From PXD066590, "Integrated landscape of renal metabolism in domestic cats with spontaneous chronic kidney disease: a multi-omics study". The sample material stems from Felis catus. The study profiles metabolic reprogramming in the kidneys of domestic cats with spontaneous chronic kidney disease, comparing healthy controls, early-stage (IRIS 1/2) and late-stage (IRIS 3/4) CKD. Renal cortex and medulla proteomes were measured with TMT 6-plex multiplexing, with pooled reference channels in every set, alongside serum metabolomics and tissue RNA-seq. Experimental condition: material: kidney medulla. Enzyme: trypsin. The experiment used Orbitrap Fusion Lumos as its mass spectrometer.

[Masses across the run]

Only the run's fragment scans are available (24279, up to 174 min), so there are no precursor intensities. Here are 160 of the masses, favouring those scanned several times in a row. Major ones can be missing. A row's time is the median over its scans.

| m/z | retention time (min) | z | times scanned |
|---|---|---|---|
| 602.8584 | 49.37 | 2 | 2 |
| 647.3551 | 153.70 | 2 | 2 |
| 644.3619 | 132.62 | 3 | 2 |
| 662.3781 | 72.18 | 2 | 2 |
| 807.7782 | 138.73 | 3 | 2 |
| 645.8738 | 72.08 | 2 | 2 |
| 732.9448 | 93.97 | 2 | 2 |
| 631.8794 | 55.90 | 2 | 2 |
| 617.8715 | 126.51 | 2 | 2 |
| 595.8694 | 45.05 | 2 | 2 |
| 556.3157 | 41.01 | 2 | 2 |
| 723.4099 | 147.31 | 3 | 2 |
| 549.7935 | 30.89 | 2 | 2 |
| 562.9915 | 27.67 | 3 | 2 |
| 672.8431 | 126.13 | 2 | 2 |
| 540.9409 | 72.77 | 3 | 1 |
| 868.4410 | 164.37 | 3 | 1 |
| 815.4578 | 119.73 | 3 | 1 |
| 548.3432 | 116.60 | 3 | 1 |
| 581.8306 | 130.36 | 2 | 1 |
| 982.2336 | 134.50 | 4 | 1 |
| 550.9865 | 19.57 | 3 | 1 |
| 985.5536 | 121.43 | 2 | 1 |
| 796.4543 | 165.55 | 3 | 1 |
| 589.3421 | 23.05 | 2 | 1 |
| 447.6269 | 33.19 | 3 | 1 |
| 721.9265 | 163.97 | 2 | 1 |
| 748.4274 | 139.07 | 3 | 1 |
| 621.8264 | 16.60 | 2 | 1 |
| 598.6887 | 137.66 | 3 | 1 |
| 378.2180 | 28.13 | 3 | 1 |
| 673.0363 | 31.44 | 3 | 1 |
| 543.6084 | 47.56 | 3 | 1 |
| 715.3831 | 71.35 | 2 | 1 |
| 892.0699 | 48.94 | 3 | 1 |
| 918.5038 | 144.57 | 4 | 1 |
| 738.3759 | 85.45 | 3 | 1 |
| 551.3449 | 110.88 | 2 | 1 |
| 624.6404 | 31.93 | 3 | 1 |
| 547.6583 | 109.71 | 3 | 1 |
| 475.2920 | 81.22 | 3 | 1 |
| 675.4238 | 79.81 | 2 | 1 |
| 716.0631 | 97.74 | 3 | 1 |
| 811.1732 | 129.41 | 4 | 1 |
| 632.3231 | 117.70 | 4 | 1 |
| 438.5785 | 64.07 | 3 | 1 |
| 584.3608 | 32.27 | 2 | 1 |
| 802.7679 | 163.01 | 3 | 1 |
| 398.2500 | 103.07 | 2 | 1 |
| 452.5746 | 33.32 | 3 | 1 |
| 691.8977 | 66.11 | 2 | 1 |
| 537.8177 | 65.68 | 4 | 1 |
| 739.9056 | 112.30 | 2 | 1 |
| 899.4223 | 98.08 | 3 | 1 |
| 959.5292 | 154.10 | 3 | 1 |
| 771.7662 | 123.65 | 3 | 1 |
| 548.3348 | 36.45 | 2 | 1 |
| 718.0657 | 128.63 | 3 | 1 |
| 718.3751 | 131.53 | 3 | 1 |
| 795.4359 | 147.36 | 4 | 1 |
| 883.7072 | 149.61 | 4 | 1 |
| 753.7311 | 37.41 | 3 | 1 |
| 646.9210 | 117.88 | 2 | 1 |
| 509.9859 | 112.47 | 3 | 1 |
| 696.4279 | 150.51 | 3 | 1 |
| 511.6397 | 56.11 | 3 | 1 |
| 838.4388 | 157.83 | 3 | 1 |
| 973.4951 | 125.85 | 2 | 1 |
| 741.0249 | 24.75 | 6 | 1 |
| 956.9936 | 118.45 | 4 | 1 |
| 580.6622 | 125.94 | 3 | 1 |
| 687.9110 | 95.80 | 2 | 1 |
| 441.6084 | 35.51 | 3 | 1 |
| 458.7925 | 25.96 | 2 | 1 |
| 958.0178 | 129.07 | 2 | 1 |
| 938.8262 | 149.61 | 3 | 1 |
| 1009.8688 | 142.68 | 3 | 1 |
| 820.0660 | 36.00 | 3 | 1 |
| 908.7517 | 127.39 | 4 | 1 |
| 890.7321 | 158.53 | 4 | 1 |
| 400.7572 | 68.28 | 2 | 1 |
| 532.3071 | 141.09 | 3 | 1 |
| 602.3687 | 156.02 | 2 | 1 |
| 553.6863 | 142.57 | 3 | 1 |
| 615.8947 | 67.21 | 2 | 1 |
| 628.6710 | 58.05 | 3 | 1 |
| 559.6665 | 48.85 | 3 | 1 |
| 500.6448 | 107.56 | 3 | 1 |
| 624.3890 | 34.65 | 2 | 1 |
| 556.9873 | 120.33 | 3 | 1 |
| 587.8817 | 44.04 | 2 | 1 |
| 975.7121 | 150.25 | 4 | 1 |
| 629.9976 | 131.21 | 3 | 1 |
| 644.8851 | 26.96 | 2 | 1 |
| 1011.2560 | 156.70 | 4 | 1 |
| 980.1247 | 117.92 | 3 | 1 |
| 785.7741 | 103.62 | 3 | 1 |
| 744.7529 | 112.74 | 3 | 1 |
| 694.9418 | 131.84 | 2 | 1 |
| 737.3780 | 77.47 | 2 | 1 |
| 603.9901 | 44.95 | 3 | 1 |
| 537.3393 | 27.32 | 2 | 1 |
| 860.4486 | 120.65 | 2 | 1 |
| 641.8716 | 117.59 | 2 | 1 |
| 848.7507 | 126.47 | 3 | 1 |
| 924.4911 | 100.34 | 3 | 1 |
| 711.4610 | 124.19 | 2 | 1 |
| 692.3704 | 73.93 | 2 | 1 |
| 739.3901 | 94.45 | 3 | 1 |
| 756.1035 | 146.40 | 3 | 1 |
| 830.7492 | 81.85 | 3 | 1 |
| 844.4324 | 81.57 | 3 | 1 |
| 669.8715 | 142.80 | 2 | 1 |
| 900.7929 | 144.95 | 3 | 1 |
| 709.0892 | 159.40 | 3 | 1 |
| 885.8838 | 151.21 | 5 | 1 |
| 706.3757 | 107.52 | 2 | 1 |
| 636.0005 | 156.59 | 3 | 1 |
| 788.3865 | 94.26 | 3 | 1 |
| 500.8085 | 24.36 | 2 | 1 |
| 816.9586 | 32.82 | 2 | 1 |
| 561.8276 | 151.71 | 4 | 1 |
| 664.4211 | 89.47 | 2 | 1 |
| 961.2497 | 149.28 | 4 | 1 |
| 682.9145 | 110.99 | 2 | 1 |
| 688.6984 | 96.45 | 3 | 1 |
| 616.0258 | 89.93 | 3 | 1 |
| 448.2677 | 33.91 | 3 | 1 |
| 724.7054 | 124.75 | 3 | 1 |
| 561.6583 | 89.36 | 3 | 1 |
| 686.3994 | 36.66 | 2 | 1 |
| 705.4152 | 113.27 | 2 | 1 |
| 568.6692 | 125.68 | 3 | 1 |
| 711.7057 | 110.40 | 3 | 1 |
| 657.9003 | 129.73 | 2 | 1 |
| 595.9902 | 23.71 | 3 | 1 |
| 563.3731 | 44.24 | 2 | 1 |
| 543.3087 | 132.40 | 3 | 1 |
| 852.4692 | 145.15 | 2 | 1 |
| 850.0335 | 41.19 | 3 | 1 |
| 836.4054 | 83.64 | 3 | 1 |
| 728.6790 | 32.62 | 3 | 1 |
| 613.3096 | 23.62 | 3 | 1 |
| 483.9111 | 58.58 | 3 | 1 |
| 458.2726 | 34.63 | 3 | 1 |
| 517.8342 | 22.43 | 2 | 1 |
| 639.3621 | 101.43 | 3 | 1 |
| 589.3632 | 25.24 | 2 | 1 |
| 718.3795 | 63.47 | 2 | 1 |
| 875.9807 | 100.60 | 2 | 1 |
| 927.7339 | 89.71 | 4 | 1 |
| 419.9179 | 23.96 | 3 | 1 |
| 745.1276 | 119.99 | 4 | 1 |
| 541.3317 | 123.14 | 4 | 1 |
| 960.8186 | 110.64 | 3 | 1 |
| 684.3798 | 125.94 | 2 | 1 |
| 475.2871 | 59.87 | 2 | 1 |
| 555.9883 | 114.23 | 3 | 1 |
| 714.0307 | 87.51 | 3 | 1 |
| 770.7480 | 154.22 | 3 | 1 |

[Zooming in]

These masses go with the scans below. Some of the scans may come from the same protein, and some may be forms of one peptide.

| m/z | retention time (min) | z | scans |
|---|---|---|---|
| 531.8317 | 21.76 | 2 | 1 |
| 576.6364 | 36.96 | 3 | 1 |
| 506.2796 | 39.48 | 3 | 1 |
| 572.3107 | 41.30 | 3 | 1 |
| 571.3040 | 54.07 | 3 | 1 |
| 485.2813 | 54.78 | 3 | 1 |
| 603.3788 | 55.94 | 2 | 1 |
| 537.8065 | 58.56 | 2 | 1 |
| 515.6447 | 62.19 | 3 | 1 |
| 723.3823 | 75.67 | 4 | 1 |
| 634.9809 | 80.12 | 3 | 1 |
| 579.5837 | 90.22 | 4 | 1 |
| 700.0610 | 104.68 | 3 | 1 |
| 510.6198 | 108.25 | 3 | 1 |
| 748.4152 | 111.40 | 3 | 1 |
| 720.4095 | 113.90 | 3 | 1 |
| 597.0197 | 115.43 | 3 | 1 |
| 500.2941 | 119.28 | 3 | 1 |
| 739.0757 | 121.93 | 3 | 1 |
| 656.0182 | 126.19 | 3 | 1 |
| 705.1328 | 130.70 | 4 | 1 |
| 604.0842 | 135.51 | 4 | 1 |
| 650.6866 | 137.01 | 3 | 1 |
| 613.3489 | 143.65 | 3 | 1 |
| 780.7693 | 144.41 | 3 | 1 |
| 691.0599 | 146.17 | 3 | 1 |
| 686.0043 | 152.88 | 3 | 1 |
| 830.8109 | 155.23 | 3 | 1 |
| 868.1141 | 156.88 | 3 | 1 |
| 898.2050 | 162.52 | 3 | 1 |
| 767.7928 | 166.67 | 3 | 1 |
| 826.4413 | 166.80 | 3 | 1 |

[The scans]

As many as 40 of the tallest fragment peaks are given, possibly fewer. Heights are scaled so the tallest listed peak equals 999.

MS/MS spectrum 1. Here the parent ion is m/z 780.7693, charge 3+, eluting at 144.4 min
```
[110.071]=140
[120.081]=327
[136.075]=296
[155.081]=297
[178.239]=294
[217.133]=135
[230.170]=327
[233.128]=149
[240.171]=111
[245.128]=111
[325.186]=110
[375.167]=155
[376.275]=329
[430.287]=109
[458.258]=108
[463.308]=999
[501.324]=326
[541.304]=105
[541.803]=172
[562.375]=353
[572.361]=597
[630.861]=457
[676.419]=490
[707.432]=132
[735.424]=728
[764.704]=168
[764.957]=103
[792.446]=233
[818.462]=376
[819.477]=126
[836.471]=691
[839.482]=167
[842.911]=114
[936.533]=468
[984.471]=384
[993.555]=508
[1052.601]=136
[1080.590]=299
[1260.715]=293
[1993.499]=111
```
Top hit: (tmt)-SIAAYTPFPGLGPYNVSK(tmt), 99%
Source protein: Dehydrogenase/reductase SDR family member 4 (LOC101098145, A0ABI7ZW35)
Peaks accounted for: 463.31 -> y(2), 735.42 -> b(5), 836.47 -> b(6), 572.36 -> b(4), 993.56 -> y(7), 676.42 -> y(4), 936.53 -> y(6), 630.86 -> y(10)(2+), 818.46 -> b(6)-H2O, 562.38 -> y(3), 376.28 -> y(1), 230.17 -> tag ion, 120.08 -> immonium F, 501.32 -> b(3), 1080.59 -> b(8), 155.08 -> internal PG, 136.08 -> immonium Y, 1260.72 -> y(10), 839.48 -> y(5), 375.17 -> internal PYN, 1052.60 -> a(8), 217.13 -> internal PF-CO, 707.43 -> a(5), 245.13 -> internal PF, 325.19 -> internal PGLG, 430.29 -> b(2)

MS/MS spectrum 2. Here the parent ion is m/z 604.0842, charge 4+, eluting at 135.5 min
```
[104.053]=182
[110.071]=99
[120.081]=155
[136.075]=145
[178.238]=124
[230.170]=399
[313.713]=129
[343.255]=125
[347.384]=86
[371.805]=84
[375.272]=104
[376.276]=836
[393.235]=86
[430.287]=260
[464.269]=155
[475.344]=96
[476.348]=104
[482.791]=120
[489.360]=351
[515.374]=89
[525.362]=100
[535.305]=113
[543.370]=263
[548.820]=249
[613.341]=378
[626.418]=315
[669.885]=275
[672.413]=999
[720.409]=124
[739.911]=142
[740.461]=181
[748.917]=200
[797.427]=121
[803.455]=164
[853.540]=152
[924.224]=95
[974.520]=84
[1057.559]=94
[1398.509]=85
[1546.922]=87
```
Top hit: (tmt)-ISIEMNGTLEDQLNHLK(tmt), 99%
Source protein: Actinin alpha 4 (ACTN4, A0ABI8AA22)
Peaks accounted for: 672.41 -> b(4), 376.28 -> y(1), 230.17 -> tag ion, 613.34 -> y(8)(2+), 489.36 -> y(2), 626.42 -> y(3), 669.89 -> y(9)(2+), 543.37 -> b(3), 430.29 -> b(2), 548.82 -> y(7)(2+), 748.92 -> y(11)(2+), 104.05 -> immonium M, 740.46 -> y(4), 803.46 -> b(5), 853.54 -> y(5), 739.91 -> y(11)-H2O(2+), 313.71 -> y(3)(2+), 343.26 -> b(1), 720.41 -> y(10)(2+), 797.43 -> y(12)-NH3(2+), 482.79 -> y(6)-NH3(2+), 525.36 -> b(3)-H2O, 110.07 -> immonium H, 1057.56 -> b(8)-H2O, 515.37 -> a(3), 974.52 -> b(7)

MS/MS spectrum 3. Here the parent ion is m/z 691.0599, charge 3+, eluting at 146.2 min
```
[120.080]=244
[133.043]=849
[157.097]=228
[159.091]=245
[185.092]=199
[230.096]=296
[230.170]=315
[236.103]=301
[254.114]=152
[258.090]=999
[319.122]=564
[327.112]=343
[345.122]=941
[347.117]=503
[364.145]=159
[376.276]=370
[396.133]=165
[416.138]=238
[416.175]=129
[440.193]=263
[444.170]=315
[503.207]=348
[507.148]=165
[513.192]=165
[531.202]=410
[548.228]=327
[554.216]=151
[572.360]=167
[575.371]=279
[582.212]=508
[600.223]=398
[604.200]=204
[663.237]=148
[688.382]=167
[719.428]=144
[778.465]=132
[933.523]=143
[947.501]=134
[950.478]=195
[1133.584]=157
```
Top hit: (tmt)-SAAGATFDLSVFVAQK(tmt) picked at isotope +1, 60%
Source protein: Mitochondrial import receptor subunit TOM22 homolog (TOMM22, A0ABI7YIF1), if the peptide is right
Peaks accounted for: 376.28 -> y(1), 230.17 -> tag ion, 575.37 -> y(3), 120.08 -> immonium F, 950.48 -> b(8), 688.38 -> b(6)

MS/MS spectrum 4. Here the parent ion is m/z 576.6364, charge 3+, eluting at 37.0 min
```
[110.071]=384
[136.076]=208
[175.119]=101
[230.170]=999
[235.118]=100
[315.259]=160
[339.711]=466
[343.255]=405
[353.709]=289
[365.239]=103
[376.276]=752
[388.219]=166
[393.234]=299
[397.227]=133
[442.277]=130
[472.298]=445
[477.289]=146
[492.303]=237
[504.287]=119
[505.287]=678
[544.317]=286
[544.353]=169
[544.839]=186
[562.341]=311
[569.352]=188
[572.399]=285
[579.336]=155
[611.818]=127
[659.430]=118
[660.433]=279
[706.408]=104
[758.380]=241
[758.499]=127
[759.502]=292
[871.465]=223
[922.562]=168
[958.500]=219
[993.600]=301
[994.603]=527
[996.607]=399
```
Top hit: (tmt)-LEPHSLSNDALM(ox)R, 99%
Source protein: Direct IAP-binding protein with low pI (DIABLO, A0ABI8AHJ3)
Peaks accounted for: 230.17 -> tag ion, 472.30 -> b(2), 343.26 -> b(1), 110.07 -> immonium H, 353.71 -> b(4)(2+), 758.38 -> y(7)-CH4SO, 871.47 -> y(8)-CH4SO, 958.50 -> y(9)-CH4SO, 569.35 -> b(3), 388.22 -> b(5)-H2O(2+), 315.26 -> a(1), 397.23 -> b(5)(2+), 442.28 -> y(4)-CH4SO, 611.82 -> b(9)(2+), 706.41 -> b(4), 175.12 -> y(1)

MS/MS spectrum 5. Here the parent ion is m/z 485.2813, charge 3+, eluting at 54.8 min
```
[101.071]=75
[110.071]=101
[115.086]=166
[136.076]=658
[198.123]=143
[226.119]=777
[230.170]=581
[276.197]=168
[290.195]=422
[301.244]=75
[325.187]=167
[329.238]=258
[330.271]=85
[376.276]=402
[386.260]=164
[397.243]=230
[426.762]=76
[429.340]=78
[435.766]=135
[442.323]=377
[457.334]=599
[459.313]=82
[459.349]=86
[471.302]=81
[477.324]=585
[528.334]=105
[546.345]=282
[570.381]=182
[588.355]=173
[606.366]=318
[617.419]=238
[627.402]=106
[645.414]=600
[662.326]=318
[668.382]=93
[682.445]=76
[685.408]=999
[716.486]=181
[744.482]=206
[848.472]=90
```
Top hit: (tmt)-VIQDYETK(tmt), 99%
Source protein: Purine nucleoside phosphorylase (PNP, A0ABI7XWD4)
Peaks accounted for: 685.41 -> b(4), 136.08 -> immonium Y, 477.32 -> y(2), 230.17 -> tag ion, 376.28 -> y(1), 442.32 -> b(2), 606.37 -> y(3), 329.24 -> b(1), 570.38 -> b(3), 588.36 -> y(3)-H2O, 668.38 -> b(4)-NH3, 848.47 -> b(5), 459.31 -> y(2)-H2O, 101.07 -> immonium Q, 301.24 -> a(1)

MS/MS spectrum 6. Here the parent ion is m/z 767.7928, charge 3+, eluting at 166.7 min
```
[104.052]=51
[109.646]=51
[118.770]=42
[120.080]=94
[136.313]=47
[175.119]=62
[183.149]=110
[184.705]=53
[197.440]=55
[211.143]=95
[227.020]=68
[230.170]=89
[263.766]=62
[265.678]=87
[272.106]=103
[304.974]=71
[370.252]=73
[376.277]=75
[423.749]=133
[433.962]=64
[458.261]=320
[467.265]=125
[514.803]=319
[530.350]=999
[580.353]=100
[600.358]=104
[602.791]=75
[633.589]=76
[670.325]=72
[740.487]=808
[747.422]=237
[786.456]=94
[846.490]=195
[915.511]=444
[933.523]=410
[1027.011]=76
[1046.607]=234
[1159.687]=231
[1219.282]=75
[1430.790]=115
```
Top hit: (tmt)-LEQFVSILMASIPLPGK(tmt), 99%
Source protein: Purine nucleoside phosphorylase (PNP, A0ABI7XWD4)
Peaks accounted for: 530.35 -> y(3), 740.49 -> y(5), 915.51 -> b(6)-H2O, 933.52 -> b(6), 747.42 -> b(4), 1046.61 -> b(7), 1159.69 -> b(8), 846.49 -> b(5), 1430.79 -> b(11)-H2O, 183.15 -> internal IP-CO, 600.36 -> b(3), 211.14 -> internal IP, 120.08 -> immonium F, 230.17 -> tag ion, 265.68 -> y(3)(2+), 376.28 -> y(1), 104.05 -> immonium M

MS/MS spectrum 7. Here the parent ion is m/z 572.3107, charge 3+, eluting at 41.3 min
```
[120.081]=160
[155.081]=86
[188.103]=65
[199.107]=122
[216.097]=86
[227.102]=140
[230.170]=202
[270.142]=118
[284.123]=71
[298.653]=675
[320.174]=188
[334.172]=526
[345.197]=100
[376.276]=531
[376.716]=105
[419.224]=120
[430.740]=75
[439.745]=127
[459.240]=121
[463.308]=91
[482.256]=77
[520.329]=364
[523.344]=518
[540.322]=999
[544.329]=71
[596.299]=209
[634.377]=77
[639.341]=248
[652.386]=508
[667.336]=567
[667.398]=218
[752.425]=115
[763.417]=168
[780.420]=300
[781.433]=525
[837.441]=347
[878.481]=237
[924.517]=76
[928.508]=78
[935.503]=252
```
Top hit: (tmt)-DHGGALGPEEFK(tmt), 99%
Source protein: Actinin alpha 4 (ACTN4, A0ABI8AA22)
Peaks accounted for: 298.65 -> b(4)(2+), 667.34 -> b(5), 376.28 -> y(1), 334.17 -> b(5)(2+), 781.43 -> y(4), 523.34 -> y(2), 652.39 -> y(3), 837.44 -> b(7), 780.42 -> b(6), 935.50 -> y(6), 639.34 -> a(5), 878.48 -> y(5), 596.30 -> b(4), 230.17 -> tag ion, 763.42 -> y(4)-H2O, 120.08 -> immonium F, 227.10 -> internal PE, 439.75 -> y(5)(2+), 199.11 -> internal PE-CO, 419.22 -> b(7)(2+), 270.14 -> b(3)(2+), 752.43 -> a(6), 345.20 -> b(1), 155.08 -> internal GP, 634.38 -> y(3)-H2O, 482.26 -> b(2), 430.74 -> y(5)-H2O(2+), 284.12 -> internal GPE

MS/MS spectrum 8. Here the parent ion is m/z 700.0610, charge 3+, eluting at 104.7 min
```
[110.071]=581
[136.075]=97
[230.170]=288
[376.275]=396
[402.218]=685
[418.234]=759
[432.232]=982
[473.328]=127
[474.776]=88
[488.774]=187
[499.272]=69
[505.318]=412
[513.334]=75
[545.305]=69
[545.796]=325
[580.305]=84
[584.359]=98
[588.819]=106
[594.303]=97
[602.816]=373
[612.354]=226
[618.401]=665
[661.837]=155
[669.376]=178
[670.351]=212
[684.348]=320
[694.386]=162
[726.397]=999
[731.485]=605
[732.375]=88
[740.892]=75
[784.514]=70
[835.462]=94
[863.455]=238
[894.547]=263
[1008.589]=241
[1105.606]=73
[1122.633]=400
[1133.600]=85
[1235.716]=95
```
Top hit: (tmt)-GDPIGGHINNYLLEK(tmt), 99%
Source protein: Unconventional myosin-Id (MYO1E, A0ABI7Y7B4)
Peaks accounted for: 726.40 -> b(6), 432.23 -> b(7)(2+), 402.22 -> b(2), 618.40 -> y(3), 731.49 -> y(4), 110.07 -> immonium H, 505.32 -> y(2), 1122.63 -> y(7), 376.28 -> y(1), 602.82 -> b(10)(2+), 545.80 -> b(9)(2+), 684.35 -> b(11)(2+), 230.17 -> tag ion, 894.55 -> y(5), 1008.59 -> y(6), 863.46 -> b(7), 612.35 -> b(4), 488.77 -> b(8)(2+), 669.38 -> b(5), 694.39 -> p-NH3(3+), 584.36 -> a(4), 136.08 -> immonium Y, 594.30 -> b(10)-NH3(2+), 1235.72 -> y(8), 835.46 -> a(7), 732.38 -> b(12)-NH3(2+), 740.89 -> b(12)(2+), 1105.61 -> y(7)-NH3, 499.27 -> b(3)

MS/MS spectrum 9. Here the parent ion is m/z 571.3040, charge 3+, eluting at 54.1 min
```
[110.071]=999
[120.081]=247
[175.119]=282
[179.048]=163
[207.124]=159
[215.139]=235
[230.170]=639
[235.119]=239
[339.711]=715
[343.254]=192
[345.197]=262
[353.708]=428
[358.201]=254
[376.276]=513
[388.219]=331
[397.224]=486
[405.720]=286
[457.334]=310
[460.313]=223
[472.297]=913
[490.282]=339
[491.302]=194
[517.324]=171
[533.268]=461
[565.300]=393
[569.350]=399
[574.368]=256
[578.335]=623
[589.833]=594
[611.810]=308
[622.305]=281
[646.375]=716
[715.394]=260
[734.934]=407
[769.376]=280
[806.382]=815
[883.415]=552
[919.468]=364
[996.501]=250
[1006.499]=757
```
Compared with scan 4, this peptide measures about 16.00 Da lighter. Recurring here: that scan's b(1), b(2), b(3), b(4)(2+), b(5)(2+) and y(1).
Top hit: (tmt)-LEPHSLSNDALMR, 99%
Source protein: Direct IAP-binding protein with low pI (DIABLO, A0ABI8AHJ3)
Peaks accounted for: 110.07 -> immonium H, 472.30 -> b(2), 806.38 -> y(7), 1006.50 -> y(9), 230.17 -> tag ion, 397.22 -> b(5)(2+), 353.71 -> b(4)(2+), 569.35 -> b(3), 565.30 -> p-H2O(3+), 919.47 -> y(8), 490.28 -> y(4), 388.22 -> b(5)-H2O(2+), 175.12 -> y(1), 235.12 -> internal PH, 343.25 -> b(1), 207.12 -> internal PH-CO

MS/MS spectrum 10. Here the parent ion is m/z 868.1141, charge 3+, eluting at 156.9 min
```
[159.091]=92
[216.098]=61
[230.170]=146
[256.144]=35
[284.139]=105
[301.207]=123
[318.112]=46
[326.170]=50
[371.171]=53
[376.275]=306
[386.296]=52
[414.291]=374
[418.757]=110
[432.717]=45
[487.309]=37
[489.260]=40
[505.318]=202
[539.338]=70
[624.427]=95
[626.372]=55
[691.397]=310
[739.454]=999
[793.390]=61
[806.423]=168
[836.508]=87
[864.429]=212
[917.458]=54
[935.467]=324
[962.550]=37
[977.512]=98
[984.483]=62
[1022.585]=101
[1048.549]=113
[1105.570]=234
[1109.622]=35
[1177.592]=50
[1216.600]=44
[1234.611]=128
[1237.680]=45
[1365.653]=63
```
Top hit: (tmt)-AIPLDPWSQMEGIEDWEK(tmt), 99%
Source protein: Ig-like domain-containing protein (AZGP1, A0ABI7WDX1)
Peaks accounted for: 739.45 -> b(5), 414.29 -> b(2), 935.47 -> y(5), 691.40 -> y(3), 376.28 -> y(1), 1105.57 -> y(7), 505.32 -> y(2), 806.42 -> y(4), 230.17 -> tag ion, 1234.61 -> y(8), 301.21 -> b(1), 1048.55 -> y(6), 284.14 -> internal PW, 1022.59 -> b(7), 624.43 -> b(4), 159.09 -> immonium W, 836.51 -> b(6), 1365.65 -> y(9), 216.10 -> internal SQ, 917.46 -> y(5)-H2O, 371.17 -> internal PWS, 386.30 -> a(2), 326.17 -> internal PLD, 318.11 -> internal MEG, 1237.68 -> b(9), 1216.60 -> y(8)-H2O, 487.31 -> y(2)-H2O, 256.14 -> internal PW-CO, 1109.62 -> b(8)

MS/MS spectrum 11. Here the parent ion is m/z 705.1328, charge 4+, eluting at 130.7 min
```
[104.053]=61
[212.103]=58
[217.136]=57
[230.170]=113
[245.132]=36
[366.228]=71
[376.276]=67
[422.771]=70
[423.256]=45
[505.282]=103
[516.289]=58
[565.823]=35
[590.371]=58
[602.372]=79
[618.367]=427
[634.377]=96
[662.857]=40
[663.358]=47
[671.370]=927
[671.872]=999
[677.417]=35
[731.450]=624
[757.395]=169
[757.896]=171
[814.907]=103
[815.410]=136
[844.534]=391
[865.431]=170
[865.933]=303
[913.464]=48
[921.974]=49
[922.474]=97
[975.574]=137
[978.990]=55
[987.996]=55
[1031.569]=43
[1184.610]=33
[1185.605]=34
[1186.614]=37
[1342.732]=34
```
Top hit: (tmt)-STSIIIMLTDGDPNVGESRPEK(tmt), 99%
Source protein: Inter-alpha-trypsin inhibitor heavy chain H3 (ITIH3, A0ABI8ADT4)
Peaks accounted for: 671.87 -> y(10)(2+) M+1, 671.37 -> y(10)(2+), 731.45 -> b(5), 618.37 -> b(4), 844.53 -> b(6), 865.93 -> y(14)(2+) M+1, 757.90 -> y(12)(2+) M+1, 865.43 -> y(14)(2+), 757.40 -> y(12)(2+), 975.57 -> b(7), 815.41 -> y(13)(2+) M+1, 230.17 -> tag ion, 814.91 -> y(13)(2+), 505.28 -> b(3), 922.47 -> y(15)(2+) M+1, 602.37 -> y(3), 376.28 -> y(1), 104.05 -> immonium M, 590.37 -> a(4), 516.29 -> y(7)(2+), 212.10 -> internal PN, 217.14 -> internal IM-CO, 978.99 -> y(16)-NH3(2+), 921.97 -> y(15)(2+), 913.46 -> y(15)-NH3(2+), 663.36 -> y(10)-NH3(2+) M+1, 423.26 -> y(5)(2+), 1031.57 -> y(7), 662.86 -> y(10)-NH3(2+), 245.13 -> internal IM, 565.82 -> y(8)(2+)

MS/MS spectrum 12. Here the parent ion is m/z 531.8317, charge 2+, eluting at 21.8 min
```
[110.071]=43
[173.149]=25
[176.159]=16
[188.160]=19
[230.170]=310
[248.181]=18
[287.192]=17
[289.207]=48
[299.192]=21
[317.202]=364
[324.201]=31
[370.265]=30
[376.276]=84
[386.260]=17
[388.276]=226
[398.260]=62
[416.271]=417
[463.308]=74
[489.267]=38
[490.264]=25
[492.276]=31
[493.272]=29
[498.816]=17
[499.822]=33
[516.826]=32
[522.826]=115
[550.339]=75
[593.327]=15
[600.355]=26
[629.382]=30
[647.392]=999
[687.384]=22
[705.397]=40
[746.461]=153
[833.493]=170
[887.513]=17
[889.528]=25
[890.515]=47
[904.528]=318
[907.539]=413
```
Top hit: not identified

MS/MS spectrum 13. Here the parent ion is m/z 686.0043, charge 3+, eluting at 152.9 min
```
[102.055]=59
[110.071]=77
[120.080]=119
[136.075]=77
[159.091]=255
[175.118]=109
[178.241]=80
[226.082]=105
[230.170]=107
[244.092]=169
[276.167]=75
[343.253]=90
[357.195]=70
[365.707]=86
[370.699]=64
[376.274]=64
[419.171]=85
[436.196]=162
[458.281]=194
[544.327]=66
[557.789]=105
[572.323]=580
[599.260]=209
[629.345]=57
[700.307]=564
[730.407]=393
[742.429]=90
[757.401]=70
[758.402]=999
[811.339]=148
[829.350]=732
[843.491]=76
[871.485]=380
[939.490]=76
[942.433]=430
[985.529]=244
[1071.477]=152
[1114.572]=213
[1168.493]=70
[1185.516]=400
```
Top hit: (tmt)-LDNWLNELETYC(cam)TR, 99%
Source protein: Ras-related protein Rab-18 (RAB18, A0ABI7XQJ9)
Peaks accounted for: 758.40 -> b(4), 829.35 -> y(6), 572.32 -> b(3), 700.31 -> y(5), 942.43 -> y(7), 1185.52 -> y(9), 730.41 -> a(4), 871.49 -> b(5), 159.09 -> immonium W, 985.53 -> b(6), 1114.57 -> b(7), 599.26 -> y(4), 458.28 -> b(2), 244.09 -> internal NE, 436.20 -> y(3), 1071.48 -> y(8), 811.34 -> y(6)-H2O, 175.12 -> y(1), 230.17 -> tag ion, 226.08 -> internal NE-H2O, 343.25 -> b(1), 419.17 -> y(3)-NH3, 136.08 -> immonium Y, 843.49 -> a(5), 276.17 -> y(2), 1168.49 -> y(9)-NH3, 544.33 -> a(3), 102.06 -> immonium E

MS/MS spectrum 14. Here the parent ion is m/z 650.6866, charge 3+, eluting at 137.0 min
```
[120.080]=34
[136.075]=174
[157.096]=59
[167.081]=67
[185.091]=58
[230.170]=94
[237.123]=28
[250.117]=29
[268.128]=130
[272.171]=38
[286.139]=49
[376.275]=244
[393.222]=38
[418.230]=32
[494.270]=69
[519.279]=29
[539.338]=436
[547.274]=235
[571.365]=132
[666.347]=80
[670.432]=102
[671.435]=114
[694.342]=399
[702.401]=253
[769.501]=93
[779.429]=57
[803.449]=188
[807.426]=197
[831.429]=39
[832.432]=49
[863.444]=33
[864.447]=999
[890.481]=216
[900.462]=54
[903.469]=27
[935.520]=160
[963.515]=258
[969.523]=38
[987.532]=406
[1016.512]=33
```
Top hit: (tmt)-GMEFLGVPSTYYK(tmt), 99%
Source protein: 4-hydroxyphenylpyruvate dioxygenase (HPD, A0ABI7Z1G3)
Peaks accounted for: 864.45 -> b(6), 539.34 -> y(2), 987.53 -> y(6), 694.34 -> b(4), 963.52 -> b(7), 702.40 -> y(3), 376.28 -> y(1), 547.27 -> b(3), 890.48 -> y(5), 807.43 -> b(5), 803.45 -> y(4), 136.08 -> immonium Y, 935.52 -> a(7), 268.13 -> internal PST-H2O, 230.17 -> tag ion, 666.35 -> a(4), 494.27 -> y(6)(2+), 167.08 -> internal PS-H2O, 157.10 -> internal GV, 185.09 -> internal PS, 779.43 -> a(5), 286.14 -> internal PST, 832.43 -> y(12)(2+), 393.22 -> y(4)-H2O(2+), 969.52 -> y(6)-H2O, 120.08 -> immonium F, 418.23 -> b(2), 519.28 -> a(3)

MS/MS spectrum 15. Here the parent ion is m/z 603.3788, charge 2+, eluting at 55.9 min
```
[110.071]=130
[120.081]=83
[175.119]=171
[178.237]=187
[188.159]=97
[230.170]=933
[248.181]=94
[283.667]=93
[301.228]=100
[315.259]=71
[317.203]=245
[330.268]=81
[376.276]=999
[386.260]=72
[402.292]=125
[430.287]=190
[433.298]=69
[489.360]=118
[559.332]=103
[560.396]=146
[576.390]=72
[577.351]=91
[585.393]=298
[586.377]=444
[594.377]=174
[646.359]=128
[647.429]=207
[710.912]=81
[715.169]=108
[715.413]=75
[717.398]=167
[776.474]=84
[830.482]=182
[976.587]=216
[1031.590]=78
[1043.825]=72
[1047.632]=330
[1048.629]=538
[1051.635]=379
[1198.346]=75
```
Top hit: (tmt)-SLESALK(tmt), 99%
Source protein: Actin-related protein 2/3 complex subunit (ARPC1B, A0ABI7WC40)
Peaks accounted for: 376.28 -> y(1), 230.17 -> tag ion, 317.20 -> b(1), 647.43 -> y(4), 430.29 -> b(2), 830.48 -> b(6), 594.38 -> p-H2O(2+), 717.40 -> b(5), 560.40 -> y(3), 646.36 -> b(4), 402.29 -> a(2), 489.36 -> y(2), 559.33 -> b(3), 776.47 -> y(5)

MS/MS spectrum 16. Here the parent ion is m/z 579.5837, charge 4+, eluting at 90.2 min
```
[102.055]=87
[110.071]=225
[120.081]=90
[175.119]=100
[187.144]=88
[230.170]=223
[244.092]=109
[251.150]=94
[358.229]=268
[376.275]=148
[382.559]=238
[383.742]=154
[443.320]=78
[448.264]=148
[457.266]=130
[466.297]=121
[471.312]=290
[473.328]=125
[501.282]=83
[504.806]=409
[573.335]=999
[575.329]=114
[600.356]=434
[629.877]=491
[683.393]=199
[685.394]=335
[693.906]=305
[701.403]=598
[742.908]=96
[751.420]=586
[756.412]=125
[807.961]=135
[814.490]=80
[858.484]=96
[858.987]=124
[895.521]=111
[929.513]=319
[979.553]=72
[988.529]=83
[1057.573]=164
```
Top hit: (tmt)-QLETIDQLHLEYAK(tmt)R, 99%
Source protein: Actinin alpha 4 (ACTN4, A0ABI8AA22)
Peaks accounted for: 573.34 -> y(7)(2+), 701.40 -> b(4), 751.42 -> y(10)(2+), 629.88 -> y(8)(2+), 600.36 -> b(3), 504.81 -> y(6)(2+), 685.39 -> y(9)-NH3(2+), 929.51 -> b(6), 693.91 -> y(9)(2+), 471.31 -> b(2), 358.23 -> b(1), 382.56 -> y(7)(3+), 110.07 -> immonium H, 230.17 -> tag ion, 683.39 -> b(4)-H2O, 1057.57 -> b(7), 383.74 -> y(4)(2+), 448.26 -> y(5)(2+), 807.96 -> y(11)(2+), 457.27 -> internal LETI, 858.99 -> y(12)(2+) M+1, 575.33 -> p-NH3(4+), 895.52 -> y(5), 244.09 -> internal DQ, 175.12 -> y(1), 858.48 -> y(12)(2+), 742.91 -> y(10)-NH3(2+), 251.15 -> internal LH, 102.06 -> immonium E, 501.28 -> y(10)(3+), 814.49 -> b(5), 443.32 -> a(2), 979.55 -> y(14)(2+)

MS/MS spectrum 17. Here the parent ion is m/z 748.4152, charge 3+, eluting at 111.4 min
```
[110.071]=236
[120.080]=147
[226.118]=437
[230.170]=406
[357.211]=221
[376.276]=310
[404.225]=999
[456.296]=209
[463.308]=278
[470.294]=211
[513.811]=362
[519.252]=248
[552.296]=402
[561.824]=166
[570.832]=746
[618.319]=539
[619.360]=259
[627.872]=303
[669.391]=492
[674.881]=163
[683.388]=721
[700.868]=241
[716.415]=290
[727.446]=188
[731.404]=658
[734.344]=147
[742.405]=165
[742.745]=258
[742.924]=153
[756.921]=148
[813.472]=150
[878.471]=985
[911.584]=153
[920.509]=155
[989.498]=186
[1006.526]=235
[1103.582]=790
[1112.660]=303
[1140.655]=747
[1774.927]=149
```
Top hit: (tmt)-RPTELLSNPQFIVDGATR, 98%
Source protein: Calpain-1 catalytic subunit (IARS1, A0ABI7ZY33)
Peaks accounted for: 404.23 -> y(4), 878.47 -> y(8), 1103.58 -> y(10), 1140.66 -> b(8), 570.83 -> b(8)(2+), 683.39 -> b(10)(2+), 731.40 -> y(7), 618.32 -> y(6), 226.12 -> internal PQ, 230.17 -> tag ion, 552.30 -> y(10)(2+), 513.81 -> b(7)(2+), 1112.66 -> a(8), 619.36 -> b(9)(2+), 742.75 -> p-NH3(3+), 519.25 -> y(5), 700.87 -> y(13)-NH3(2+), 1006.53 -> y(9), 357.21 -> b(4)(2+), 470.29 -> b(6)(2+), 989.50 -> y(9)-NH3, 561.82 -> b(8)-H2O(2+), 742.41 -> p-H2O(3+), 674.88 -> b(10)-NH3(2+), 920.51 -> b(14)(2+), 756.92 -> b(11)(2+), 120.08 -> immonium F

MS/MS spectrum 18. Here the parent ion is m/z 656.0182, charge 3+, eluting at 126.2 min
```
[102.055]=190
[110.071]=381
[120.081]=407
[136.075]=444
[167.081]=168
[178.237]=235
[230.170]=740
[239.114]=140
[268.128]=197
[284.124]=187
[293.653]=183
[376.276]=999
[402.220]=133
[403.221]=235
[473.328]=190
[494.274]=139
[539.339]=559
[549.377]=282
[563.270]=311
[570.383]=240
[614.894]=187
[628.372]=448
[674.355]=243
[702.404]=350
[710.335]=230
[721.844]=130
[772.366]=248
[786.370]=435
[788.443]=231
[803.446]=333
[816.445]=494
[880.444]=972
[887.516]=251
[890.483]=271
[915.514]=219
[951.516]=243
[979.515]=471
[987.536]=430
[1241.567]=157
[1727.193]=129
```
Against scan 14, the neutral mass is about 15.99 Da heavier. The peaks in common include scan 14's y(1), y(2), y(3), y(4), y(5), y(6) and y(6)(2+). Shifted by that mass: scan 14's b(3) to 563.27, b(4) to 710.34, b(6) to 880.44, b(7) to 979.52.
Top hit: (tmt)-GM(ox)EFLGVPSTYYK(tmt), 99%
Source protein: 4-hydroxyphenylpyruvate dioxygenase (HPD, A0ABI7Z1G3)
Peaks accounted for: 376.28 -> y(1), 880.44 -> b(6), 230.17 -> tag ion, 539.34 -> y(2), 816.45 -> b(6)-CH4SO, 979.52 -> b(7), 136.08 -> immonium Y, 987.54 -> y(6), 120.08 -> immonium F, 702.40 -> y(3), 803.45 -> y(4), 563.27 -> b(3), 890.48 -> y(5), 951.52 -> a(7), 710.34 -> b(4), 915.51 -> b(7)-CH4SO, 102.06 -> immonium E, 494.27 -> y(6)(2+)

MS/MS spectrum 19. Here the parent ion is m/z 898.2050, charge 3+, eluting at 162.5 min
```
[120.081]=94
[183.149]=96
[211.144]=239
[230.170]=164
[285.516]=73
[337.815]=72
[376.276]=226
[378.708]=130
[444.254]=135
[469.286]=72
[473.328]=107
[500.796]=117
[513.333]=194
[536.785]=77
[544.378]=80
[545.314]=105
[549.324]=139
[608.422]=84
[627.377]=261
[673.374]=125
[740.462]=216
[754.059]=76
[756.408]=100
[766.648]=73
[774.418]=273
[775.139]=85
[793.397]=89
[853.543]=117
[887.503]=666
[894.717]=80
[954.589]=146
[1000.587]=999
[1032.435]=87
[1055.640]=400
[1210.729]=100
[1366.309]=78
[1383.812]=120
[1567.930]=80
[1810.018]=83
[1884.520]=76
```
Top hit: (tmt)-SVEQTLLPLVSQITTLINHK(tmt), 99%
Source protein: Catenin alpha like 1 (CTNNAL1, A0ABI7WIX0)
Peaks accounted for: 1000.59 -> b(7), 887.50 -> b(6), 1055.64 -> y(7), 774.42 -> b(5), 627.38 -> y(3), 211.14 -> internal LP, 376.28 -> y(1), 740.46 -> y(4), 513.33 -> y(2), 230.17 -> tag ion, 954.59 -> y(6), 673.37 -> b(4), 1383.81 -> y(10), 853.54 -> y(5), 545.31 -> b(3), 1210.73 -> b(9), 756.41 -> b(5)-H2O, 183.15 -> internal LP-CO, 469.29 -> y(6)-NH3(2+)

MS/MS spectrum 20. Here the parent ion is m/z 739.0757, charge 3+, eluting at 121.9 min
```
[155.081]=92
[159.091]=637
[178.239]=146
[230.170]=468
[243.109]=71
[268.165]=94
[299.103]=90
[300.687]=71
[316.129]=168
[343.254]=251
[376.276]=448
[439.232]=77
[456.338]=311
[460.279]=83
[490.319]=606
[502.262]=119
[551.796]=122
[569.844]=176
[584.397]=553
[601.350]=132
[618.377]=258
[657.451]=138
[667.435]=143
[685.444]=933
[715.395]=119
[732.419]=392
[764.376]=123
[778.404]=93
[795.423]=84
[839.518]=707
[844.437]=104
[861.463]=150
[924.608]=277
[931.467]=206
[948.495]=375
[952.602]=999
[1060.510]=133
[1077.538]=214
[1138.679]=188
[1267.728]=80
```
Top hit: (tmt)-IIQTPGLWESENQNK(tmt), 99%
Source protein: Ras-related protein Rab-18 (RAB18, A0ABI7XQJ9)
Peaks accounted for: 952.60 -> b(7), 685.44 -> b(4), 839.52 -> b(6), 159.09 -> immonium W, 490.32 -> y(2), 584.40 -> b(3), 230.17 -> tag ion, 376.28 -> y(1), 732.42 -> y(4), 948.50 -> y(6), 456.34 -> b(2), 924.61 -> a(7), 618.38 -> y(3), 343.25 -> b(1), 1077.54 -> y(7), 931.47 -> y(6)-NH3, 1138.68 -> b(8), 316.13 -> internal WE, 861.46 -> y(5), 667.44 -> b(4)-H2O, 657.45 -> a(4), 1060.51 -> y(7)-NH3, 601.35 -> y(3)-NH3, 715.40 -> y(4)-NH3, 844.44 -> y(5)-NH3, 268.17 -> internal PGL, 155.08 -> internal PG, 1267.73 -> b(9), 243.11 -> internal NQ

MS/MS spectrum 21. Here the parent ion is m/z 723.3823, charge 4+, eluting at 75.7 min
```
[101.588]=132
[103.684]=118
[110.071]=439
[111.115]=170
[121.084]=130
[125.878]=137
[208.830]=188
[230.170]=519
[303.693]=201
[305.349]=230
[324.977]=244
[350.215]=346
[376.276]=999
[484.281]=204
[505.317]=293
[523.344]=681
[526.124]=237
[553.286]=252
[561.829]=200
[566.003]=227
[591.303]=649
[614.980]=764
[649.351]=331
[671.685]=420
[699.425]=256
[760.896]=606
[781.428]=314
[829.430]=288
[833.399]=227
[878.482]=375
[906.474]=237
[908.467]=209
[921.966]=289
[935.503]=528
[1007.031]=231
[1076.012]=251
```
Compared with scan 7, this peptide measures about 1175.59 Da heavier. The peaks in common include scan 7's y(1), y(2), y(4), y(5) and y(6). Shifted by that mass, divided by the ion's charge: scan 7's b(5)(2+) to 921.97 (b(13)(2+) here).
Top hit: (tmt)-ASFNHFDK(tmt)DHGGALGPEEFK(tmt), 99%
Source protein: Actinin alpha 4 (ACTN4, A0ABI8AA22)
Peaks accounted for: 376.28 -> y(1), 614.98 -> b(13)(3+), 523.34 -> y(2), 591.30 -> b(12)(3+), 760.90 -> b(9)(2+), 935.50 -> y(6), 230.17 -> tag ion, 110.07 -> immonium H, 671.69 -> b(15)(3+), 878.48 -> y(5), 649.35 -> b(4), 781.43 -> y(4), 921.97 -> b(13)(2+), 829.43 -> b(10)(2+), 553.29 -> b(10)(3+)

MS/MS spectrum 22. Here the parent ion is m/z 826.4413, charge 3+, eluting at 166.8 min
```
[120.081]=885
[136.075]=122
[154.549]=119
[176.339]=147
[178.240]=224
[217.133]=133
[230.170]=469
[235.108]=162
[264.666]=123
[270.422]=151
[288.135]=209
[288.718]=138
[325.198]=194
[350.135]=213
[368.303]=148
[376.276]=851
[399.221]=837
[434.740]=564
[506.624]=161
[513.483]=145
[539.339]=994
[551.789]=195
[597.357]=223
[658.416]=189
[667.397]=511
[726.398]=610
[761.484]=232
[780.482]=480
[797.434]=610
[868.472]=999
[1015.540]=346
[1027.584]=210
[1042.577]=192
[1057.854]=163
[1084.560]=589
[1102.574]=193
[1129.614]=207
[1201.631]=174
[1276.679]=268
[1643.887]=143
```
Top hit: (tmt)-NGPVEAAFSVFSDFLQYK(tmt), 99%
Source protein: Cathepsin B (CTSB, A0ABI7WT34)
Peaks accounted for: 868.47 -> b(7), 539.34 -> y(2), 120.08 -> immonium F, 376.28 -> y(1), 726.40 -> b(5), 797.43 -> b(6), 1084.56 -> b(9)-H2O, 667.40 -> y(3), 780.48 -> y(4), 230.17 -> tag ion, 1015.54 -> b(8), 1276.68 -> y(8), 597.36 -> b(4), 350.14 -> internal FSD, 1129.61 -> y(7), 1102.57 -> b(9), 1042.58 -> y(6), 1201.63 -> b(10), 235.11 -> internal FS, 136.08 -> immonium Y

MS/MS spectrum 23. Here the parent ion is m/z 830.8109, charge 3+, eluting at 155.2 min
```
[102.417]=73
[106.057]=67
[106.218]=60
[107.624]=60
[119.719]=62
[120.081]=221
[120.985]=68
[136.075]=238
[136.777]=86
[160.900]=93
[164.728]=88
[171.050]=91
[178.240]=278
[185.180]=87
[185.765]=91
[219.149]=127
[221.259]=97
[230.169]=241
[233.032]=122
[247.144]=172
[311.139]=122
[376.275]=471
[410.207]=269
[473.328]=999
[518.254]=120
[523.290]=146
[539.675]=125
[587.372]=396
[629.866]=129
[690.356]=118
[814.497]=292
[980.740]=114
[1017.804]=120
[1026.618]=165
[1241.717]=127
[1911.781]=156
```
Top hit: VFYLLGVDTLVVTNAAGGLNPK(tmt), 90%
Source protein: Purine nucleoside phosphorylase (PNP, A0ABI7XWD4)
Peaks accounted for: 473.33 -> y(2), 376.28 -> y(1), 587.37 -> y(3), 814.50 -> y(6), 410.21 -> b(3), 230.17 -> tag ion, 136.08 -> immonium Y, 120.08 -> immonium F, 247.14 -> b(2), 523.29 -> b(4), 219.15 -> a(2), 311.14 -> internal FY

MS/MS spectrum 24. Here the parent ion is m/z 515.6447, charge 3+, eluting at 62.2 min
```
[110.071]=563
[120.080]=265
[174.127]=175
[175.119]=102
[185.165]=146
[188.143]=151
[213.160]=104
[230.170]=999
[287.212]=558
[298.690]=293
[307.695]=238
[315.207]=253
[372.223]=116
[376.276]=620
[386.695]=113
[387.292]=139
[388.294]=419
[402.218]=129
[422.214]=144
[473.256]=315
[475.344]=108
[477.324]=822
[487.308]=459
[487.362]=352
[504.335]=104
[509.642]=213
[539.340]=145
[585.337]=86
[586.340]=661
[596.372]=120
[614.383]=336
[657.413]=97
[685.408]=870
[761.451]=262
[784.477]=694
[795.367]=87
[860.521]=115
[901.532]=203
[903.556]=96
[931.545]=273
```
Top hit: (tmt)-DQLVVFHTK(tmt), 99%
Source protein: Unconventional myosin-Id (MYO1E, A0ABI7Y7B4)
Peaks accounted for: 230.17 -> tag ion, 685.41 -> b(4), 477.32 -> y(2), 784.48 -> b(5), 586.34 -> b(3), 376.28 -> y(1), 110.07 -> immonium H, 614.38 -> y(3), 473.26 -> b(2), 298.69 -> y(3)-H2O(2+), 931.55 -> b(6), 120.08 -> immonium F, 761.45 -> y(4), 307.70 -> y(3)(2+), 509.64 -> p-H2O(3+), 185.17 -> internal LV-CO, 596.37 -> y(3)-H2O, 372.22 -> y(4)-H2O(2+), 860.52 -> y(5), 213.16 -> internal LV, 657.41 -> a(4), 903.56 -> a(6)

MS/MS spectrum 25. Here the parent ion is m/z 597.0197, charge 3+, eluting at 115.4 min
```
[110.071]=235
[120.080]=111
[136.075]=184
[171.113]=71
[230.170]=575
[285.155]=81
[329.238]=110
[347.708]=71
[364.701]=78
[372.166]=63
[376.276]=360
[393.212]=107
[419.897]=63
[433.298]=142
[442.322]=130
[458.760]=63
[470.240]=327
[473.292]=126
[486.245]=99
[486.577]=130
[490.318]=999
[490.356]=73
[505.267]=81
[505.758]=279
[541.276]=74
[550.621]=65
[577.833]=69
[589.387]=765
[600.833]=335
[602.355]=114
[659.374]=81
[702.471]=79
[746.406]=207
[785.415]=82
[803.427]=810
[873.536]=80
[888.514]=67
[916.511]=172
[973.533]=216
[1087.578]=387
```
Top hit: (tmt)-VIC(cam)GSGLGNLVNK(tmt), 99%
Source protein: Purine nucleoside phosphorylase (PNP, A0ABI7XWD4)
Peaks accounted for: 490.32 -> y(2), 803.43 -> b(6), 589.39 -> y(3), 230.17 -> tag ion, 1087.58 -> b(9), 376.28 -> y(1), 973.53 -> b(8), 746.41 -> b(5), 916.51 -> b(7), 442.32 -> b(2), 473.29 -> y(2)-NH3, 602.36 -> b(3), 329.24 -> b(1), 785.42 -> b(6)-H2O, 285.16 -> internal LGN, 659.37 -> b(4), 873.54 -> y(6), 702.47 -> y(4), 171.11 -> internal GL, 888.51 -> a(7)

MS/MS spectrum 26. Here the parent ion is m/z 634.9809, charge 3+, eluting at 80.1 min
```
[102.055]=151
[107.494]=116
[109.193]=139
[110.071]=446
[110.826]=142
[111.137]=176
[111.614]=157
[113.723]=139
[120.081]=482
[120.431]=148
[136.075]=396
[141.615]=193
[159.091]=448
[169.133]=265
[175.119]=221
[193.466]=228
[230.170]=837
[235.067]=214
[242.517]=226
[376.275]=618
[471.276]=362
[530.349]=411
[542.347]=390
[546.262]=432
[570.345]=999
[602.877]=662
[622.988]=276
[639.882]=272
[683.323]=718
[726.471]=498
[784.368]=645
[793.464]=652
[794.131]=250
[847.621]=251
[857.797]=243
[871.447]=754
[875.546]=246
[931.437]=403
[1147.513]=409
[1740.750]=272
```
Top hit: (tmt)-GPSVWDTFTHQGGER, 99%
Source protein: Glucosylceramidase beta 3 (gene/pseudogene) (GBA3, A0ABI7ZGT9)
Peaks accounted for: 570.35 -> b(4), 230.17 -> tag ion, 871.45 -> b(6), 683.32 -> y(6), 784.37 -> y(7), 120.08 -> immonium F, 159.09 -> immonium W, 110.07 -> immonium H, 546.26 -> y(5), 1147.51 -> y(10), 931.44 -> y(8), 542.35 -> a(4), 471.28 -> b(3), 175.12 -> y(1), 102.06 -> immonium E

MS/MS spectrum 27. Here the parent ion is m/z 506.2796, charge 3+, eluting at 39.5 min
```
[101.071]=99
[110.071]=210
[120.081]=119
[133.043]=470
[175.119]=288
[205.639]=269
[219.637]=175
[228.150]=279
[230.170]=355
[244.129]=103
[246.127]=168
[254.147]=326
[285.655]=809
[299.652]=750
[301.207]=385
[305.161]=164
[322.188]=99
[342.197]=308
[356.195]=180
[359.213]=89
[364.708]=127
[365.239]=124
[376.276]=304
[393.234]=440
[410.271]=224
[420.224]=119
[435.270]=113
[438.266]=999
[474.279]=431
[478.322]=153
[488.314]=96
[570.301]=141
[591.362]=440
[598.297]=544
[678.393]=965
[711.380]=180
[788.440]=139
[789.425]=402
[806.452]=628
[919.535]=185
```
Top hit: (tmt)-AHC(cam)LQSGVLFR, 99%
Source protein: Calpain-1 catalytic subunit (IARS1, A0ABI7ZY33)
Peaks accounted for: 438.27 -> b(2), 678.39 -> y(6), 299.65 -> b(3)(2+), 806.45 -> y(7), 598.30 -> b(3), 133.04 -> immonium C(cam), 591.36 -> y(5), 789.43 -> y(7)-NH3, 301.21 -> b(1), 230.17 -> tag ion, 175.12 -> y(1), 410.27 -> a(2), 110.07 -> immonium H, 919.54 -> y(8), 356.20 -> b(4)(2+), 711.38 -> b(4), 219.64 -> b(2)(2+), 305.16 -> y(2)-NH3, 570.30 -> a(3), 788.44 -> y(7)-H2O, 420.22 -> b(5)(2+), 120.08 -> immonium F, 435.27 -> y(3), 244.13 -> internal SGV, 101.07 -> immonium Q, 322.19 -> y(2)

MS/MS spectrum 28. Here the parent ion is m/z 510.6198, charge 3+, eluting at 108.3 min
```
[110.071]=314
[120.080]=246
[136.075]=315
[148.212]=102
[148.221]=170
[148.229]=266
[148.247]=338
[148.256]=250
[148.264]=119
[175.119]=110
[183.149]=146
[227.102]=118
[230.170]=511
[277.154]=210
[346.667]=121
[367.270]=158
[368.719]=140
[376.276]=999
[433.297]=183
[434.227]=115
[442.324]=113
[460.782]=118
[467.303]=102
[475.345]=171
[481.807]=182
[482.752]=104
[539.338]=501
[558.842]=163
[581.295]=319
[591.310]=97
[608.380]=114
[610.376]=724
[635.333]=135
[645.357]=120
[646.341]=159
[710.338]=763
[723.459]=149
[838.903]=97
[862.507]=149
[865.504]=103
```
Top hit: (tmt)-M(ox)GFEPLAYK(tmt), 99%
Source protein: 4-hydroxyphenylpyruvate dioxygenase (HPD, A0ABI7Z1G3)
Peaks accounted for: 376.28 -> y(1), 710.34 -> b(4), 610.38 -> y(3), 230.17 -> tag ion, 539.34 -> y(2), 581.30 -> b(3), 136.08 -> immonium Y, 120.08 -> immonium F, 646.34 -> b(4)-CH4SO, 723.46 -> y(4), 227.10 -> internal EP, 434.23 -> b(2)

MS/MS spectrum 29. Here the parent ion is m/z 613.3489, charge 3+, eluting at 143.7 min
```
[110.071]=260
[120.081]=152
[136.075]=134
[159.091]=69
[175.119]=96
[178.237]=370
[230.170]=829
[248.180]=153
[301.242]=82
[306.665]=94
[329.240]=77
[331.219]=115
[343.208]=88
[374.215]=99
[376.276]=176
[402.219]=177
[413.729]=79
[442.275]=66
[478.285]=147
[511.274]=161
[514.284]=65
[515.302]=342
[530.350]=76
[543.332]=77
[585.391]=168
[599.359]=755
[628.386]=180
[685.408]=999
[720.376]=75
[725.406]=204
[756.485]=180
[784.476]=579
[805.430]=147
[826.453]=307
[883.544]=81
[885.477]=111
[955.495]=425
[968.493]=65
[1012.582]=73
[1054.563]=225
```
Top hit: (tmt)-GDLIGVVETLTHQAR, 99%
Source protein: Patatin like phospholipase domain containing 7 (PNPLA7, A0ABI8AN80)
Peaks accounted for: 685.41 -> b(5), 230.17 -> tag ion, 784.48 -> b(6), 955.50 -> y(8), 515.30 -> b(3), 826.45 -> y(7), 110.07 -> immonium H, 1054.56 -> y(9), 725.41 -> y(6), 628.39 -> b(4), 756.49 -> a(6), 402.22 -> b(2), 511.27 -> y(4), 374.22 -> y(3), 175.12 -> y(1), 306.67 -> y(5)(2+), 883.54 -> b(7), 413.73 -> y(7)(2+), 1012.58 -> b(8)

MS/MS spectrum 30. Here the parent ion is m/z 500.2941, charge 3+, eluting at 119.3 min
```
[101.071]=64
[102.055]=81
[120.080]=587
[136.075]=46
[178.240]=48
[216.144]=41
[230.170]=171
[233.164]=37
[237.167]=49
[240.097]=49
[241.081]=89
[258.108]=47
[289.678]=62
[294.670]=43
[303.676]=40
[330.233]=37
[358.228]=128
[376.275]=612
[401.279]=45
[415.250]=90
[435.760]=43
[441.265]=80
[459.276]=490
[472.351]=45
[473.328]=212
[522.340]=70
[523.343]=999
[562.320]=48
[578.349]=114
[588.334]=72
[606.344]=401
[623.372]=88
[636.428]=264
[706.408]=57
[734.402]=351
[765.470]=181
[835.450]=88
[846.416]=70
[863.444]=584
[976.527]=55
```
Top hit: (tmt)-QTFQELFK(tmt), 99%
Source protein: Glucosylceramidase beta 3 (gene/pseudogene) (GBA3, A0ABI7ZGT9)
Peaks accounted for: 523.34 -> y(2), 376.28 -> y(1), 120.08 -> immonium F, 863.44 -> b(5), 459.28 -> b(2), 606.34 -> b(3), 734.40 -> b(4), 636.43 -> y(3), 765.47 -> y(4), 230.17 -> tag ion, 358.23 -> b(1), 578.35 -> a(3), 835.45 -> a(5), 102.06 -> immonium E, 441.27 -> b(2)-H2O, 588.33 -> b(3)-H2O, 846.42 -> b(5)-NH3, 101.07 -> immonium Q, 706.41 -> a(4), 976.53 -> b(6), 240.10 -> internal QE-H2O, 562.32 -> y(7)-H2O(2+), 258.11 -> internal QE, 330.23 -> a(1)

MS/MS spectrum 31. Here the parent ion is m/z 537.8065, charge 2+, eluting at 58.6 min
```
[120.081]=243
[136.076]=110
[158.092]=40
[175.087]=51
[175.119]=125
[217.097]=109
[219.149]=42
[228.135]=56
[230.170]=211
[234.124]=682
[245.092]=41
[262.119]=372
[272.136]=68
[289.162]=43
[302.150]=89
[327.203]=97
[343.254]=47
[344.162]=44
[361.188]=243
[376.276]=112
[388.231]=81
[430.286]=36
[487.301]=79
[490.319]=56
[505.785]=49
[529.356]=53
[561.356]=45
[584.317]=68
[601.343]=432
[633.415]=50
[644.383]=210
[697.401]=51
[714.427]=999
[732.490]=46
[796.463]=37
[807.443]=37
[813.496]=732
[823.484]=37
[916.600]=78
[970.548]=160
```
Top hit: no confident match

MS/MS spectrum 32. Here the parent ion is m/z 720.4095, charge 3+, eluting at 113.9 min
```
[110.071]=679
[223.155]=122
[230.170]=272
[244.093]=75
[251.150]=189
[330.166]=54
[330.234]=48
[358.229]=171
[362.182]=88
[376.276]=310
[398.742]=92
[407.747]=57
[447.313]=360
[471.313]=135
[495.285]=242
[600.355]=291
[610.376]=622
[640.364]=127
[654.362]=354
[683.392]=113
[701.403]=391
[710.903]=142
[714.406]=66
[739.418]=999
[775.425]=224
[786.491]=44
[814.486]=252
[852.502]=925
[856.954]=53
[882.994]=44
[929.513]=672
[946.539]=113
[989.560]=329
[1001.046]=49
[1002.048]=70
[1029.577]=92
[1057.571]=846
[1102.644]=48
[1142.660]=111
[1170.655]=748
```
Relative to scan 16, this peptide measures about 156.10 Da lighter. Shared peaks include scan 16's b(1), b(2), b(3), b(4), b(5), b(6) and b(7). Shifted by that mass, divided by the ion's charge: scan 16's y(5) to 739.42 (y(4) here), y(7)(2+) to 495.29 (y(6)(2+) here).
Top hit: (tmt)-QLETIDQLHLEYAK(tmt), 99%
Source protein: Actinin alpha 4 (ACTN4, A0ABI8AA22)
Peaks accounted for: 739.42 -> y(4), 852.50 -> y(5), 1057.57 -> b(7), 1170.66 -> b(8), 110.07 -> immonium H, 929.51 -> b(6), 610.38 -> y(3), 701.40 -> b(4), 447.31 -> y(2), 654.36 -> b(9)(2+), 989.56 -> y(6), 376.28 -> y(1), 600.36 -> b(3), 230.17 -> tag ion, 814.49 -> b(5), 495.29 -> y(6)(2+), 775.43 -> b(11)(2+), 251.15 -> internal LH, 358.23 -> b(1), 710.90 -> b(10)(2+), 471.31 -> b(2), 223.16 -> internal LH-CO, 683.39 -> b(4)-H2O, 1142.66 -> a(8), 1029.58 -> a(7), 244.09 -> internal DQ, 714.41 -> p-H2O(3+), 330.17 -> internal TID, 856.95 -> b(12)(2+), 1102.64 -> y(7), 330.23 -> a(1), 786.49 -> a(5)

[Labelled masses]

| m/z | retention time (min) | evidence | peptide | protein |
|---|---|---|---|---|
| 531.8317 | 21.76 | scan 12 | unassigned | - |
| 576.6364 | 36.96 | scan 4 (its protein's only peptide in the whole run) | (tmt)-LEPHSLSNDALM(ox)R | DIABLO (rests on one peptide) |
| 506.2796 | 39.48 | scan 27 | (tmt)-AHC(cam)LQSGVLFR | IARS1 |
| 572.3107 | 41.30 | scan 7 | (tmt)-DHGGALGPEEFK(tmt) | ACTN4 |
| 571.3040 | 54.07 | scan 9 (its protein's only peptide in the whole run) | (tmt)-LEPHSLSNDALMR | DIABLO (rests on one peptide) |
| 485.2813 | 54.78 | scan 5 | (tmt)-VIQDYETK(tmt) | PNP |
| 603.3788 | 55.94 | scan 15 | (tmt)-SLESALK(tmt) | ARPC1B |
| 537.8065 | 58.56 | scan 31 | unassigned | - |
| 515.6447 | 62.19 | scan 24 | (tmt)-DQLVVFHTK(tmt) | MYO1E |
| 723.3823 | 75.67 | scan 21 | (tmt)-ASFNHFDK(tmt)DHGGALGPEEFK(tmt) | ACTN4 |
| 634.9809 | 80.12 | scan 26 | (tmt)-GPSVWDTFTHQGGER | GBA3 |
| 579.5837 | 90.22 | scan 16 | (tmt)-QLETIDQLHLEYAK(tmt)R | ACTN4 |
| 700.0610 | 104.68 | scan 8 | (tmt)-GDPIGGHINNYLLEK(tmt) | MYO1E |
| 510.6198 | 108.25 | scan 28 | (tmt)-M(ox)GFEPLAYK(tmt) | HPD |
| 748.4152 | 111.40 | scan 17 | (tmt)-RPTELLSNPQFIVDGATR | IARS1 |
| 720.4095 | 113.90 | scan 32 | (tmt)-QLETIDQLHLEYAK(tmt) | ACTN4 |
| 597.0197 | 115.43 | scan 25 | (tmt)-VIC(cam)GSGLGNLVNK(tmt) | PNP |
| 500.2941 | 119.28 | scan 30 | (tmt)-QTFQELFK(tmt) | GBA3 |
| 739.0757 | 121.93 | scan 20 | (tmt)-IIQTPGLWESENQNK(tmt) | RAB18 |
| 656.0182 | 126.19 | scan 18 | (tmt)-GM(ox)EFLGVPSTYYK(tmt) | HPD |
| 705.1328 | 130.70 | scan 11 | (tmt)-STSIIIMLTDGDPNVGESRPEK(tmt) | ITIH3 |
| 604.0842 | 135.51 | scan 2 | (tmt)-ISIEMNGTLEDQLNHLK(tmt) | ACTN4 |
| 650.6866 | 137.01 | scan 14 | (tmt)-GMEFLGVPSTYYK(tmt) | HPD |
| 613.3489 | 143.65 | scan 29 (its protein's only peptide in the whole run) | (tmt)-GDLIGVVETLTHQAR | PNPLA7 (rests on one peptide) |
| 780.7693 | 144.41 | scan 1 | (tmt)-SIAAYTPFPGLGPYNVSK(tmt) | Dehydrogenase/reductase SDR family member 4 (A0ABI7ZW35) |
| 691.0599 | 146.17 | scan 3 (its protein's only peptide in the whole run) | (tmt)-SAAGATFDLSVFVAQK(tmt) picked at isotope +1 (uncertain) | TOMM22, if the peptide is right (rests on one peptide) |
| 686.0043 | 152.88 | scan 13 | (tmt)-LDNWLNELETYC(cam)TR | RAB18 |
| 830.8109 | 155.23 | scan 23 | VFYLLGVDTLVVTNAAGGLNPK(tmt) | PNP |
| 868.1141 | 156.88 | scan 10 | (tmt)-AIPLDPWSQMEGIEDWEK(tmt) | AZGP1 |
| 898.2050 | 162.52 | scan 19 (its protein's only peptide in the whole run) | (tmt)-SVEQTLLPLVSQITTLINHK(tmt) | CTNNAL1 (rests on one peptide) |
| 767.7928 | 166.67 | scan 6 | (tmt)-LEQFVSILMASIPLPGK(tmt) | PNP |
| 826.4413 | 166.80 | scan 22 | (tmt)-NGPVEAAFSVFSDFLQYK(tmt) | CTSB |

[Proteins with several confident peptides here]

- Scans 2, 7, 16, 21 and 32: 5 peptides of Actinin alpha 4 (ACTN4, A0ABI8AA22). These scans cover residues 635-649, 788-804 and 885-904 of its 1078 residues.
- Scans 5, 6, 23 and 25: 4 peptides of Purine nucleoside phosphorylase (PNP, A0ABI7XWD4). These scans cover residues 43-55, 116-137, 259-266 and 285-301 of its 303 residues.
- Scans 8 and 24: 2 peptides of Unconventional myosin-Id (MYO1E, A0ABI7Y7B4). These scans cover residues 230-244 and 970-978 of its 1062 residues.
- Scans 13 and 20: 2 peptides of Ras-related protein Rab-18 (RAB18, A0ABI7XQJ9). These scans cover residues 99-112 and 169-183 of its 241 residues.
- Scans 14, 18 and 28: 2 peptides of 4-hydroxyphenylpyruvate dioxygenase (HPD, A0ABI7Z1G3). These scans cover residues 40-48 and 285-297 of its 393 residues.
- Scans 17 and 27: 2 peptides of Calpain-1 catalytic subunit (IARS1, A0ABI7ZY33). These scans cover residues 133-143 and 173-190 of its 802 residues.
- Scans 26 and 30: 2 peptides of Glucosylceramidase beta 3 (gene/pseudogene) (GBA3, A0ABI7ZGT9). These scans cover residues 28-42 and 395-402 of its 469 residues.